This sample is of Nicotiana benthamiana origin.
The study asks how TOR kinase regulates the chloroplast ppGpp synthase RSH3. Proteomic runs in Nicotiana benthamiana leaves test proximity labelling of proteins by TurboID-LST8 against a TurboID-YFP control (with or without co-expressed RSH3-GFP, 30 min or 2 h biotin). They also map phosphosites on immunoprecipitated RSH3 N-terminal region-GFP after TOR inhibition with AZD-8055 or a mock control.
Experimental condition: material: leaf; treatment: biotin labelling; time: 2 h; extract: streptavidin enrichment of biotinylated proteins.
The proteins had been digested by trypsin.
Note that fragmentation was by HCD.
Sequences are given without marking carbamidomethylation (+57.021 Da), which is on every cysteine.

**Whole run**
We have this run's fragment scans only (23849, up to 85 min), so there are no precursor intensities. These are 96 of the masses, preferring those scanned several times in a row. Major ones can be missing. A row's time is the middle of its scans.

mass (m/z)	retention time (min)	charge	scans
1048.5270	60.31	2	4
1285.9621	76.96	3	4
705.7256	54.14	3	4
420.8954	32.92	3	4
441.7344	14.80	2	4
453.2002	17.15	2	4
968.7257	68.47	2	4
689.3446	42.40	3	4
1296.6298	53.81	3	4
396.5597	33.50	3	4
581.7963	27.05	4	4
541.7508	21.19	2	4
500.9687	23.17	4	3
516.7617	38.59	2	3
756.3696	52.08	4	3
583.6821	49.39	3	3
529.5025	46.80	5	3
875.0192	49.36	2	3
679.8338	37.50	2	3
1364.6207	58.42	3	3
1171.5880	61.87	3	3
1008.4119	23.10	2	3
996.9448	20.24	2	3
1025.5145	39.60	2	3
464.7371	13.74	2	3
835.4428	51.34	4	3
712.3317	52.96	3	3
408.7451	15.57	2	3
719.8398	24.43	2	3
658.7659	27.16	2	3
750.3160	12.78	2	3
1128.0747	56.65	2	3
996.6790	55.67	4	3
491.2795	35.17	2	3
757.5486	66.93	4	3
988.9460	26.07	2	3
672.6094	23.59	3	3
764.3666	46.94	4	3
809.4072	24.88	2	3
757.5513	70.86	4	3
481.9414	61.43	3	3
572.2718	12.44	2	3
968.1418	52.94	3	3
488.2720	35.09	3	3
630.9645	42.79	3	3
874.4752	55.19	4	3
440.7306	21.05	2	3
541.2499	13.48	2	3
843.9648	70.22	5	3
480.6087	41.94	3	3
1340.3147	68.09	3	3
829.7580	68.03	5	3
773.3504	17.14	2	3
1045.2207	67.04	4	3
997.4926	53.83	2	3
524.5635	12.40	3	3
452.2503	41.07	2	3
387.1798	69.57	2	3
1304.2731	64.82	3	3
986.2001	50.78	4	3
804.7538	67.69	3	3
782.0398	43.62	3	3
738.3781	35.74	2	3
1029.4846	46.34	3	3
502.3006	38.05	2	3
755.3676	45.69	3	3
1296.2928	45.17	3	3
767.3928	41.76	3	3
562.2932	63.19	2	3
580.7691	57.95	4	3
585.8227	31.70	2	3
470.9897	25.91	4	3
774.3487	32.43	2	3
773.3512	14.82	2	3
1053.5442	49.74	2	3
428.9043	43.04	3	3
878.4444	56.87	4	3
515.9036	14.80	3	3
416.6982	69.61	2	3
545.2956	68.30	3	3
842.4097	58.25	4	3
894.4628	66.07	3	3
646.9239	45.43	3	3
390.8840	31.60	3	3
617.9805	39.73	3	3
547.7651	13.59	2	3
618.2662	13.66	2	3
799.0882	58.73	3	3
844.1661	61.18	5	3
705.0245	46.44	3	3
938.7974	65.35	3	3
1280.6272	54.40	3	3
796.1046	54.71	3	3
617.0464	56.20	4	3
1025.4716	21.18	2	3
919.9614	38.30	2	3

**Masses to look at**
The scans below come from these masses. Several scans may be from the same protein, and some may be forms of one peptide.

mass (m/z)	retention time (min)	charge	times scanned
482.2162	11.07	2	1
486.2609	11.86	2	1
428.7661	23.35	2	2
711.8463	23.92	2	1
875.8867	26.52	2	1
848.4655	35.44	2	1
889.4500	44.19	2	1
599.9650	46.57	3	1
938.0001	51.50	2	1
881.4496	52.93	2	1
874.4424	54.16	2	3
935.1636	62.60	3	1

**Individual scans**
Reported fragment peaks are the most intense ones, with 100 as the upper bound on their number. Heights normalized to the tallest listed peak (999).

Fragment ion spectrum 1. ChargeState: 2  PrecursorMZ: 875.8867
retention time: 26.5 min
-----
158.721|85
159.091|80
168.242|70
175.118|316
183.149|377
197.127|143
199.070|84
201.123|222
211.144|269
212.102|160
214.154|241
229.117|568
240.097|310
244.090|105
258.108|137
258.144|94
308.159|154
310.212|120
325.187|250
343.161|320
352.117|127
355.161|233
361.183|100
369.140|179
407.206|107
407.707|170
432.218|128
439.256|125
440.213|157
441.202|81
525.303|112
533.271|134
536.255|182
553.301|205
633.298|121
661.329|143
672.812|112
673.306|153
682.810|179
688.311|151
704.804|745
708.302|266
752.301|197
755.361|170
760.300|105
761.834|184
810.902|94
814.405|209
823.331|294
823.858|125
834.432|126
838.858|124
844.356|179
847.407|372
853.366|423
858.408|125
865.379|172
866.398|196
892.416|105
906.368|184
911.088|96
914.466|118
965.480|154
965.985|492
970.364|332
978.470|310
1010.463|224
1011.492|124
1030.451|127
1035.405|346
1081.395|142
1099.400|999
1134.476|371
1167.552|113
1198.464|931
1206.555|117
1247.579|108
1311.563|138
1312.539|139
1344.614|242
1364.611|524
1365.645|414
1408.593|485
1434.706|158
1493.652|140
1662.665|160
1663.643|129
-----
Call: VENPIVEM[+15.9949]DGDEMTR
Confidence in the match: confident, 99%
Interpreted peaks:
  175.118 y1
  407.206 y3
  536.255 y4
  708.302 y6
  823.331 y7
  970.364 y8
  1099.400 y9
  1198.464 y10
  1311.563 y11
  1408.593 y12
  704.804 y12^2
  761.834 y13^2
  229.117 b2
  343.161 b3
  440.213 b4
  553.301 b5
  1035.405 y9-CH4SO
  1081.395 y9-H2O
  1134.476 y10-CH4SO
  1344.614 y12-CH4SO
  672.812 y12-CH4SO^2
  201.123 a2
  525.303 a5
  310.212 int. PIV
  325.187 int. NPI
  439.256 int. PIVE

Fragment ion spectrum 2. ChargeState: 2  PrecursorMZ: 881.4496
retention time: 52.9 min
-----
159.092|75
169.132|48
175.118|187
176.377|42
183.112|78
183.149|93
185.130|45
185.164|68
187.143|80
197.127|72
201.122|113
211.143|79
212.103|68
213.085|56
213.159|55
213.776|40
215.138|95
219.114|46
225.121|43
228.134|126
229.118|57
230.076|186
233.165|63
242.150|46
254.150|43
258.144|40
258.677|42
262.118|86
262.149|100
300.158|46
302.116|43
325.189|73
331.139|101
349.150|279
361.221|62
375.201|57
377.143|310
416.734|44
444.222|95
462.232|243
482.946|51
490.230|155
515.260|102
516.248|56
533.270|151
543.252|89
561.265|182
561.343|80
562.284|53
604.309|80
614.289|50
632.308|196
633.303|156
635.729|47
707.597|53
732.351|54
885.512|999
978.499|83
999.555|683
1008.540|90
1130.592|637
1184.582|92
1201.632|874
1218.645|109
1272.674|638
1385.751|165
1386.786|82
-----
Call: N[+0.9840]GGFLAAMNPLNTVVSR
Confidence in the match: confident, 98%
Interpreted peaks:
  175.118 y1
  262.149 y2
  361.221 y3
  561.343 y5
  885.512 y8
  999.555 y9
  1130.592 y10
  1201.632 y11
  1272.674 y12
  1385.751 y13
  230.076 b3
  377.143 b4
  490.230 b5
  561.265 b6
  632.308 b7
  543.252 b6-H2O
  614.289 b7-H2O
  349.150 a4
  462.232 a5
  533.270 a6
  604.309 a7
  183.112 int. TV-H2O
  183.149 int. PL-CO
  185.130 int. LA
  201.122 int. TV
  211.143 int. PL
  212.103 int. NP
  228.134 int. LN
  262.118 int. GGF
  325.189 int. NPL
  375.201 int. GGFL

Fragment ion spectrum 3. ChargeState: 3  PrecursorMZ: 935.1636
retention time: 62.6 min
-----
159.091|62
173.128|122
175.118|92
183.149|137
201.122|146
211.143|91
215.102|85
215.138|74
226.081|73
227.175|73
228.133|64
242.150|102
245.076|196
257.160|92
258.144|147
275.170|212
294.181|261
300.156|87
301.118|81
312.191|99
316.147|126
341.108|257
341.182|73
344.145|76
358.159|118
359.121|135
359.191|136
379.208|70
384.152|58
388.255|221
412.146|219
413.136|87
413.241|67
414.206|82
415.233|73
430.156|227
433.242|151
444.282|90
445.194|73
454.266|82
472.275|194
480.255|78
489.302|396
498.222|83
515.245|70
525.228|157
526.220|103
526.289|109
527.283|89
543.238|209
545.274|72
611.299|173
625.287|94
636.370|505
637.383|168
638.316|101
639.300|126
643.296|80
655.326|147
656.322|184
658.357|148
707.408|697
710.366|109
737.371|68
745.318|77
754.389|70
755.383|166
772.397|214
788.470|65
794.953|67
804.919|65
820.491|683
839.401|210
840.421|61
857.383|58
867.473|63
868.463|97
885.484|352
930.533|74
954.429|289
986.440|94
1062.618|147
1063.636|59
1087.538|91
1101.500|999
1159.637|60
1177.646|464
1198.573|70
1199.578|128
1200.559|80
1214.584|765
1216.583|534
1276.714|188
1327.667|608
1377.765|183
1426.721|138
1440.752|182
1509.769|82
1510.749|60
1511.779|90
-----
Call: ISTGIWNISDEPLTVDEILAFTLQK
Confidence in the match: confident, 99%
Interpreted peaks:
  275.170 y2
  388.255 y3
  489.302 y4
  636.370 y5
  707.408 y6
  820.491 y7
  1062.618 y9
  1177.646 y10
  1276.714 y11
  1377.765 y12
  201.122 b2
  359.191 b4
  472.275 b5
  658.357 b6
  772.397 b7
  885.484 b8
  1087.538 b10
  1216.583 b11
  1426.721 b13
  257.160 y2-H2O
  258.144 y2-NH3
  1159.637 y10-H2O
  341.182 b4-H2O
  454.266 b5-H2O
  754.389 b7-H2O
  867.473 b8-H2O
  868.463 b8-NH3
  1198.573 b11-H2O
  1509.769 b14-H2O
  1510.749 b14-NH3
  173.128 a2
  444.282 a5
  183.149 int. PL-CO
  211.143 int. PL
  215.102 int. VD
  215.138 int. LT
  227.175 int. IL
  228.133 int. NI
  242.150 int. LQ
  245.076 int. DE
  294.181 int. PLT-H2O
  312.191 int. PLT
  316.147 int. ISD
  344.145 int. VDE
  358.159 int. DEI
  433.242 int. LAFT
  445.194 int. ISDE
  526.289 int. PLTVD
  655.326 int. PLTVDE
  159.091 imm W
Probable second peptide in the scan: ENDALLIFDEVMTGFR, charge 2, m/z 935.46; its peaks: y1 175.118, b3 359.121, y3 379.208, b4 430.156, y4 480.255, b5 543.238, y5 611.299, b6 656.322, y6 710.366, y8 954.429, y9 1101.500, y10 1214.584, y11 1327.667, y12 1440.752

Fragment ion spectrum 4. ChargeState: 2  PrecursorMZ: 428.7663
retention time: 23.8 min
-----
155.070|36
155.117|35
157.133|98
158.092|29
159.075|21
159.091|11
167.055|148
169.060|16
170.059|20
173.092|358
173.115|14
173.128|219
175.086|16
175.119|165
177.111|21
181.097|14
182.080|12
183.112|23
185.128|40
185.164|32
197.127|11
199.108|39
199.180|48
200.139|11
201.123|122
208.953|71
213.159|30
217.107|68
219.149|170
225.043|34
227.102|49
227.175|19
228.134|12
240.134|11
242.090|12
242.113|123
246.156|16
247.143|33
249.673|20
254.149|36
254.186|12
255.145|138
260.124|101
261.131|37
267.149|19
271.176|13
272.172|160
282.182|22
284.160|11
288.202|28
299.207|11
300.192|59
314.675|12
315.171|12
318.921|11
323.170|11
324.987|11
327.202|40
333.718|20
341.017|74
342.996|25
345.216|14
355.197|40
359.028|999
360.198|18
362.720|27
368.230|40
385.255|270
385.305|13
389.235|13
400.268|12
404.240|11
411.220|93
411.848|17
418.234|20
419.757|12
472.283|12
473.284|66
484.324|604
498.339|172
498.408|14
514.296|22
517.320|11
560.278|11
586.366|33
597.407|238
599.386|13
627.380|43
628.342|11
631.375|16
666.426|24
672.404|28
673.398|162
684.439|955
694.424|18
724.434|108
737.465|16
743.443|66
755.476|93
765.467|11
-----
Call: TASLVLPR
Confidence in the match: confident, 99%
Interpreted peaks:
  175.119 y1
  272.172 y2
  385.255 y3
  484.324 y4
  597.407 y5
  299.207 y5^2
  684.439 y6
  755.476 y7
  173.092 b2
  260.124 b3
  158.092 y1-NH3
  255.145 y2-NH3
  368.230 y3-NH3
  666.426 y6-H2O
  333.718 y6-H2O^2
  737.465 y7-H2O
  242.113 b3-H2O
  355.197 b4-H2O
  419.757 precursor-H2O^2
  159.075 int. AS
  173.128 int. SL-CO
  183.112 int. SL-H2O
  185.164 int. LV-CO
  201.123 int. SL
  213.159 int. LV
  282.182 int. SLV-H2O
  300.192 int. SLV

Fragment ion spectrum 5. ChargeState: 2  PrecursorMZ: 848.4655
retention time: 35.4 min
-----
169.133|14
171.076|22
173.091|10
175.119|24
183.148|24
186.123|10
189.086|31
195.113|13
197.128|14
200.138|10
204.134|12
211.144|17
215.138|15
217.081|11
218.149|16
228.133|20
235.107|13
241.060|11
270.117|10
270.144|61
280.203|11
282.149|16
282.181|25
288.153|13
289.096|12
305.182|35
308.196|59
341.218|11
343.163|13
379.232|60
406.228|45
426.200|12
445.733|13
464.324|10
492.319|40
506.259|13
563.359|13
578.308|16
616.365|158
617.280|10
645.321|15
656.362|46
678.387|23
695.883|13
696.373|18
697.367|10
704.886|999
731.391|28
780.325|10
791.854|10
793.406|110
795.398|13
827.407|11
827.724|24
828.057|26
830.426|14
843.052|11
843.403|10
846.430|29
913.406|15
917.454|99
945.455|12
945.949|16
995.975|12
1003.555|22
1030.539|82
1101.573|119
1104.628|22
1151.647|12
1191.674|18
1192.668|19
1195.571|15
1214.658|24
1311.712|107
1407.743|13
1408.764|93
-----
Call: TSVPPIAIADDPITSAK
Confidence in the match: confident, 99%
Interpreted peaks:
  218.149 y2
  305.182 y3
  406.228 y4
  616.365 y6
  731.391 y7
  917.454 y9
  1030.539 y10
  1101.573 y11
  1214.658 y12
  1311.712 y13
  656.362 y13^2
  1408.764 y14
  704.886 y14^2
  189.086 b2
  288.153 b3
  200.138 y2-H2O
  695.883 y14-H2O^2
  696.373 y14-NH3^2
  171.076 b2-H2O
  270.144 b3-H2O
  169.133 int. VP-CO
  183.148 int. PI-CO
  195.113 int. PP
  197.128 int. VP
  211.144 int. PI
  215.138 int. IT
  282.181 int. PIA
  308.196 int. PPI
  379.232 int. PPIA
  492.319 int. PPIAI

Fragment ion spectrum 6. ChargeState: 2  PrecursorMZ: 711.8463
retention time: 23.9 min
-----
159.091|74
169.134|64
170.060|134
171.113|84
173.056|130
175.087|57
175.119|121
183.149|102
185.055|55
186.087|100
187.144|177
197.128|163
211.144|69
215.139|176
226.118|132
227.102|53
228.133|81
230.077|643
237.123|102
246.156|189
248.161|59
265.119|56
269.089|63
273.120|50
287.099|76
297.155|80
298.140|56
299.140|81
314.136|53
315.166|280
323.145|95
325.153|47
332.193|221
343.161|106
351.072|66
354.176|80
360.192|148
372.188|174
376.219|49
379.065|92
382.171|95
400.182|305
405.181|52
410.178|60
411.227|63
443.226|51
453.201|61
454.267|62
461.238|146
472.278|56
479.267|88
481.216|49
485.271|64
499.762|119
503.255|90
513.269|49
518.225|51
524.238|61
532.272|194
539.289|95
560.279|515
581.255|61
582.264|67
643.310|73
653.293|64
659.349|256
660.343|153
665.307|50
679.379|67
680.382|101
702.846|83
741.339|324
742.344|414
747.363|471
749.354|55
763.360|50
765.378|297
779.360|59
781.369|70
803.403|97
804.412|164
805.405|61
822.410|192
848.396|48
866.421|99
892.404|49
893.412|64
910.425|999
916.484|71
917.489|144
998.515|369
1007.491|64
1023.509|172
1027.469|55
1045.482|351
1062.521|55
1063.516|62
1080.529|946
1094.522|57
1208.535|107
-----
Call: DGGIGIYSQAEGQK
Confidence in the match: confident, 99%
Interpreted peaks:
  332.193 y3
  461.238 y4
  532.272 y5
  747.363 y7
  910.425 y8
  1023.509 y9
  1080.529 y10
  173.056 b2
  230.077 b3
  343.161 b4
  400.182 b5
  513.269 b6
  763.360 b8
  315.166 y3-NH3
  443.226 y4-H2O
  643.310 y6-NH3
  503.255 y9-H2O^2
  1062.521 y10-H2O
  325.153 b4-H2O
  382.171 b5-H2O
  372.188 a5
  485.271 a6
  702.846 precursor-H2O^2
  228.133 int. GGI
  1063.516 y10-H2O+i

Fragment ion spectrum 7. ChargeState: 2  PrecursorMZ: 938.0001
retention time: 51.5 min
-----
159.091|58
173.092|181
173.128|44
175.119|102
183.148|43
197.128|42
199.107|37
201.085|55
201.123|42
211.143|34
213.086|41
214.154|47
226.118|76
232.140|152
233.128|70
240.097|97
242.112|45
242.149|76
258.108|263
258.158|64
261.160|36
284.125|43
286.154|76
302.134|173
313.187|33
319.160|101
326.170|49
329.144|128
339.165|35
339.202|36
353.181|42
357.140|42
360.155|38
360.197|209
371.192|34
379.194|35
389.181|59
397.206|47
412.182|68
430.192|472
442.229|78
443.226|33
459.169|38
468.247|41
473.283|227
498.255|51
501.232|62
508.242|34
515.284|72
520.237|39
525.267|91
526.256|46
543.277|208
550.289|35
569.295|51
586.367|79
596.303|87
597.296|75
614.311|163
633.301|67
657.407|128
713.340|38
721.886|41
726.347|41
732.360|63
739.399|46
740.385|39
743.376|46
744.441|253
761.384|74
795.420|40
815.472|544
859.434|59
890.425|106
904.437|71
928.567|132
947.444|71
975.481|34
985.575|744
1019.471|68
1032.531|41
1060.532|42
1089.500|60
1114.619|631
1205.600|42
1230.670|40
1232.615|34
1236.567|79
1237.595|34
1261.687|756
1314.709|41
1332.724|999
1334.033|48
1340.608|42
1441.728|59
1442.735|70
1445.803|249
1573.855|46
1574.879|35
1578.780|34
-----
Call: TAEQIAFEGIASAIIQGR
Confidence in the match: confident, 99%
Interpreted peaks:
  175.119 y1
  232.140 y2
  360.197 y3
  473.283 y4
  586.367 y5
  657.407 y6
  744.441 y7
  815.472 y8
  928.567 y9
  985.575 y10
  1114.619 y11
  1261.687 y12
  1332.724 y13
  1445.803 y14
  1573.855 y15
  173.092 b2
  302.134 b3
  430.192 b4
  543.277 b5
  614.311 b6
  761.384 b7
  890.425 b8
  947.444 b9
  1060.532 b10
  1314.709 y13-H2O
  284.125 b3-H2O
  412.182 b4-H2O
  525.267 b5-H2O
  526.256 b5-NH3
  596.303 b6-H2O
  743.376 b7-H2O
  515.284 a5
  1032.531 a10
  201.085 int. AE
  214.154 int. QI-CO
  240.097 int. EQ-H2O
  242.149 int. QI
  258.108 int. EQ
  313.187 int. QIA
  329.144 int. AEQ
  353.181 int. EQI-H2O
  371.192 int. EQI
  442.229 int. AEQI

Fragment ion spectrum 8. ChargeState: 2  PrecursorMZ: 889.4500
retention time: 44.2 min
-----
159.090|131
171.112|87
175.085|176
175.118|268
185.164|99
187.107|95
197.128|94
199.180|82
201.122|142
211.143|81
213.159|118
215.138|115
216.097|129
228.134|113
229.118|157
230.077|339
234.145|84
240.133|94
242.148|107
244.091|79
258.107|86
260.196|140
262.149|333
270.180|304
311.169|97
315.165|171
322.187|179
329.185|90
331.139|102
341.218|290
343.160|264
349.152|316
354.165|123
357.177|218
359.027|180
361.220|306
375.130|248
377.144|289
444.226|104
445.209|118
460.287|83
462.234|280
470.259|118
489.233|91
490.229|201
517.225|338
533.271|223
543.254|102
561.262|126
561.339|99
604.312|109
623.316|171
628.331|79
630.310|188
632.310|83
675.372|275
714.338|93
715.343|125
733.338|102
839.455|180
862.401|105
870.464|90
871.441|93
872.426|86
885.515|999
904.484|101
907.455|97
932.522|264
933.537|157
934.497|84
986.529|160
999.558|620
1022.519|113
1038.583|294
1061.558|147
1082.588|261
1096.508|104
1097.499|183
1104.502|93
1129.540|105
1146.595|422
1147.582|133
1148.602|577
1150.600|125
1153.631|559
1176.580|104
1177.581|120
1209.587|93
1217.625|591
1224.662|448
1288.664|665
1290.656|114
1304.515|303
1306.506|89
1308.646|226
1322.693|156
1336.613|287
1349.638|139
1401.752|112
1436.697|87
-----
Relative to scan 2, this peptide measures about 16.00 Da heavier. The peaks in common include scan 2's b6, b7, y1, y2, y3, y5, y8 and y9. Shifted by that mass: scan 2's y10 to 1146.595, y11 to 1217.625, y12 to 1288.664, y13 to 1401.752.
Call: N[+0.9840]GGFLAAM[+15.9949]NPLNTVVSR
Confidence in the match: confident, 98%
Interpreted peaks:
  175.118 y1
  262.149 y2
  361.220 y3
  460.287 y4
  561.339 y5
  675.372 y6
  885.515 y8
  999.558 y9
  1146.595 y10
  1217.625 y11
  1288.664 y12
  1401.752 y13
  230.077 b3
  377.144 b4
  490.229 b5
  561.262 b6
  632.310 b7
  1082.588 y10-CH4SO
  1153.631 y11-CH4SO
  1224.662 y12-CH4SO
  543.254 b6-H2O
  715.343 b8-CH4SO
  349.152 a4
  462.234 a5
  533.271 a6
  604.312 a7
  315.165 int. NTV

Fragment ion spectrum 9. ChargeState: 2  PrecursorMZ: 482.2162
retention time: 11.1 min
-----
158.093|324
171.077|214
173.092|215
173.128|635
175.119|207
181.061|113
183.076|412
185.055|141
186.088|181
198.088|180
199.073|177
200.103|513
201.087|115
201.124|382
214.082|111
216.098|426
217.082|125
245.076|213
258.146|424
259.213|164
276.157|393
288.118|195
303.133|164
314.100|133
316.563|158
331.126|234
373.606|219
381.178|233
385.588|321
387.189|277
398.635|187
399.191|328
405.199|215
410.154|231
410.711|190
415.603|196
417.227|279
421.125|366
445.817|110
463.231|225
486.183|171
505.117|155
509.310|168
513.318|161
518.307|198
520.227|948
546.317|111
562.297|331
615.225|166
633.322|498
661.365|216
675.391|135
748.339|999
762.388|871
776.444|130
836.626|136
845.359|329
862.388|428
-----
Call: TNDIDEEK
Confidence in the match: confident, 99%
Interpreted peaks:
  276.157 y2
  405.199 y3
  520.227 y4
  748.339 y6
  862.388 y7
  216.098 b2
  331.126 b3
  258.146 y2-H2O
  387.189 y3-H2O
  845.359 y7-NH3
  198.088 b2-H2O
  199.073 b2-NH3
  314.100 b3-NH3
  303.133 a3

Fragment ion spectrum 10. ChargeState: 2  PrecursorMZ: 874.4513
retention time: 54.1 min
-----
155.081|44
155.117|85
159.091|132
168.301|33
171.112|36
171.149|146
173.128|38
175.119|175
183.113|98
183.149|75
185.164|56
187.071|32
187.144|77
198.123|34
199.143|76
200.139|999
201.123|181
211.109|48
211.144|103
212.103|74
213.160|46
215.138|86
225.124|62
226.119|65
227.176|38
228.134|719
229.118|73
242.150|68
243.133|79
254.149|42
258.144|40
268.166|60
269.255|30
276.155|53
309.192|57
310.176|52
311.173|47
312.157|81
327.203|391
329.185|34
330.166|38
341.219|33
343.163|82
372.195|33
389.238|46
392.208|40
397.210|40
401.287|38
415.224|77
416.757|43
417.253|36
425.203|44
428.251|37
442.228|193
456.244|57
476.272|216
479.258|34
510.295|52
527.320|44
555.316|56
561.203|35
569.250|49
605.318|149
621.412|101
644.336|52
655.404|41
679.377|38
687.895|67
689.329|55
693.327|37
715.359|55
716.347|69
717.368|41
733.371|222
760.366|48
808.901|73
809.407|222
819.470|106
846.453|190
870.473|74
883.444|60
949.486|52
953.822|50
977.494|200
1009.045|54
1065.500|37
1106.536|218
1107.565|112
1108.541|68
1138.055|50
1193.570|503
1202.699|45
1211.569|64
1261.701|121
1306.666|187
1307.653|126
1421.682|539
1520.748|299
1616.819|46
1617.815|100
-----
Call: NLVDLSEMIQESIEK
Confidence in the match: probable, 90%
Interpreted peaks:
  276.155 y2
  389.238 y3
  476.272 y4
  605.318 y5
  733.371 y6
  846.453 y7
  977.494 y8
  1106.536 y9
  1193.570 y10
  1306.666 y11
  1421.682 y12
  1520.748 y13
  228.134 b2
  327.203 b3
  442.228 b4
  555.316 b5
  258.144 y2-H2O
  715.359 y6-H2O
  716.347 y6-NH3
  415.224 y7-NH3^2
  1616.819 y14-NH3
  808.901 y14-NH3^2
  211.109 b2-NH3
  309.192 b3-H2O
  310.176 b3-NH3
  425.203 b4-NH3
  200.139 a2
  527.320 a5
  173.128 int. LS-CO
  183.113 int. LS-H2O
  185.164 int. LV-CO
  201.123 int. LS
  213.160 int. LV
  215.138 int. IE-CO
  225.124 int. IE-H2O
  229.118 int. DL
  242.150 int. IQ
  243.133 int. IE
  312.157 int. LSE-H2O
  330.166 int. LSE

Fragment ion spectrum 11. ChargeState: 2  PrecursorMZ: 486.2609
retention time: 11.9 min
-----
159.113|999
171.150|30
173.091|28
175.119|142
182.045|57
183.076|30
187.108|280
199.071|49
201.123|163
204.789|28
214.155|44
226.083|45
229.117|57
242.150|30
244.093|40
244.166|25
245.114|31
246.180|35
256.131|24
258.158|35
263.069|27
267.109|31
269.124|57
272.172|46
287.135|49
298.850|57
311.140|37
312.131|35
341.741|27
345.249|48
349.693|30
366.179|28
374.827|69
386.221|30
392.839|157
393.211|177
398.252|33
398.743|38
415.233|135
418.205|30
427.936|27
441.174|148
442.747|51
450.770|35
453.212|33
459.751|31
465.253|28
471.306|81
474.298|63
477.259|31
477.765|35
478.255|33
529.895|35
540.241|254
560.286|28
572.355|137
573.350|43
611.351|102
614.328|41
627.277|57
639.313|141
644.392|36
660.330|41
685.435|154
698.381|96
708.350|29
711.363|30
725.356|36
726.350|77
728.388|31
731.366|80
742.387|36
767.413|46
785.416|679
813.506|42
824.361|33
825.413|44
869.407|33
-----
Call: SVSSHEVVK
Confidence in the match: confident, 99%
Interpreted peaks:
  246.180 y2
  345.249 y3
  474.298 y4
  611.351 y5
  698.381 y6
  349.693 y6^2
  785.416 y7
  393.211 y7^2
  442.747 y8^2
  187.108 b2
  627.277 b6
  726.350 b7
  825.413 b8
  767.413 y7-H2O
  256.131 b3-H2O
  159.113 a2
  477.259 precursor-H2O^2
  201.123 int. EV-CO
  229.117 int. EV
  267.109 int. HE
  312.131 int. SSH
  366.179 int. HEV
  441.174 int. SSHE
  453.212 int. SHEV
  477.765 precursor-H2O^2+i

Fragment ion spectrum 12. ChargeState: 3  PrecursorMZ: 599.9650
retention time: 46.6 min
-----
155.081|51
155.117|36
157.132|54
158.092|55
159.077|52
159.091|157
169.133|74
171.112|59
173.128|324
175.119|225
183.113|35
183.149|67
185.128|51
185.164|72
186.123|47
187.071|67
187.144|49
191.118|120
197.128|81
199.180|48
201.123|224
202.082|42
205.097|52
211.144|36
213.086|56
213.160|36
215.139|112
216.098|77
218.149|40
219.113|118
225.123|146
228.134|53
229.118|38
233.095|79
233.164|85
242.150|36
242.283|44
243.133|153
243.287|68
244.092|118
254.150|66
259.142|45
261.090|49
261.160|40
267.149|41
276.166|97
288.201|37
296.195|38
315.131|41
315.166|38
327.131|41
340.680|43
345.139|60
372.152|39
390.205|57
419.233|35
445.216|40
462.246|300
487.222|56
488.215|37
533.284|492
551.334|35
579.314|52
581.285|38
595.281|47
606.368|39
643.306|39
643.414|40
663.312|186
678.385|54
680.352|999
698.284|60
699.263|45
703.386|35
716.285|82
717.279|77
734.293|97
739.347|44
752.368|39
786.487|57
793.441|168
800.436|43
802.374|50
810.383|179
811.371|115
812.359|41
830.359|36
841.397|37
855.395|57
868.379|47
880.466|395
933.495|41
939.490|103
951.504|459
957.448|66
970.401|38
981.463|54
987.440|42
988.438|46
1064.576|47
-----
Call: GGETSTNSIASIFAWTR
Confidence in the match: confident, 99%
Interpreted peaks:
  175.119 y1
  276.166 y2
  462.246 y3
  533.284 y4
  267.149 y4^2
  680.352 y5
  340.680 y5^2
  793.441 y6
  880.466 y7
  951.504 y8
  1064.576 y9
  244.092 b3
  345.139 b4
  734.293 b8
  158.092 y1-NH3
  259.142 y2-NH3
  445.216 y3-NH3
  933.495 y8-H2O
  327.131 b4-H2O
  716.285 b8-H2O
  830.359 b9-NH3
  987.440 b11-H2O
  216.098 a3
  157.132 int. IA-CO
  159.077 int. AS
  173.128 int. SI-CO
  183.113 int. SI-H2O
  185.128 int. IA
  187.071 int. GE
  191.118 int. FA-CO
  201.123 int. SI
  202.082 int. NS
  219.113 int. FA
  233.164 int. IF-CO
  261.160 int. IF
  315.166 int. NSI
  159.091 imm W
  988.438 b11-H2O+i

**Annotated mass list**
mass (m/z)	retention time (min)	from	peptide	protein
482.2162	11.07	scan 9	TNDIDEEK	Uncharacterized protein LOC104235495 (A0A1U7XM61)
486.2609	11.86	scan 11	SVSSHEVVK	Uncharacterized protein LOC104235495 (A0A1U7XM61)
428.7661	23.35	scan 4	TASLVLPR	Uncharacterized protein LOC104235495 (A0A1U7XM61)
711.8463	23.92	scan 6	DGGIGIYSQAEGQK	Uncharacterized protein LOC104235495 (A0A1U7XM61)
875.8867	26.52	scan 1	VENPIVEM[+15.9949]DGDEMTR	Isocitrate dehydrogenase [NADP] (P50218)
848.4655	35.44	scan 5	TSVPPIAIADDPITSAK	Uncharacterized protein LOC104235495 (A0A1U7XM61)
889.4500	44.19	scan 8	N[+0.9840]GGFLAAM[+15.9949]NPLNTVVSR	Uncharacterized protein LOC104235495 (A0A1U7XM61)
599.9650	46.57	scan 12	GGETSTNSIASIFAWTR	Isocitrate dehydrogenase [NADP] (P50218)
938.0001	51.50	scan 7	TAEQIAFEGIASAIIQGR	Uncharacterized protein LOC104235495 (A0A1U7XM61)
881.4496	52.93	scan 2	N[+0.9840]GGFLAAMNPLNTVVSR	Uncharacterized protein LOC104235495 (A0A1U7XM61)
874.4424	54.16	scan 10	NLVDLSEMIQESIEK	Uncharacterized protein LOC104235495 (A0A1U7XM61)
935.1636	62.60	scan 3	ISTGIWNISDEPLTVDEILAFTLQK	Uncharacterized protein LOC104235495 (A0A1U7XM61)

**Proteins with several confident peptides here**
- Scans 1 and 12: 2 peptides of Isocitrate dehydrogenase [NADP] (P50218, Nicotiana tabacum). These scans cover residues 8-22 and 324-340 of its 415 residues.
- Scans 2, 3, 4, 5, 6, 7, 8, 9, 10 and 11: 9 peptides of Uncharacterized protein LOC104235495 (LOC104235495, A0A1U7XM61, Nicotiana sylvestris). These scans cover residues 92-116, 294-308, 345-358, 479-487, 601-617, 674-691, 723-747 and 839-846 of its 931 residues.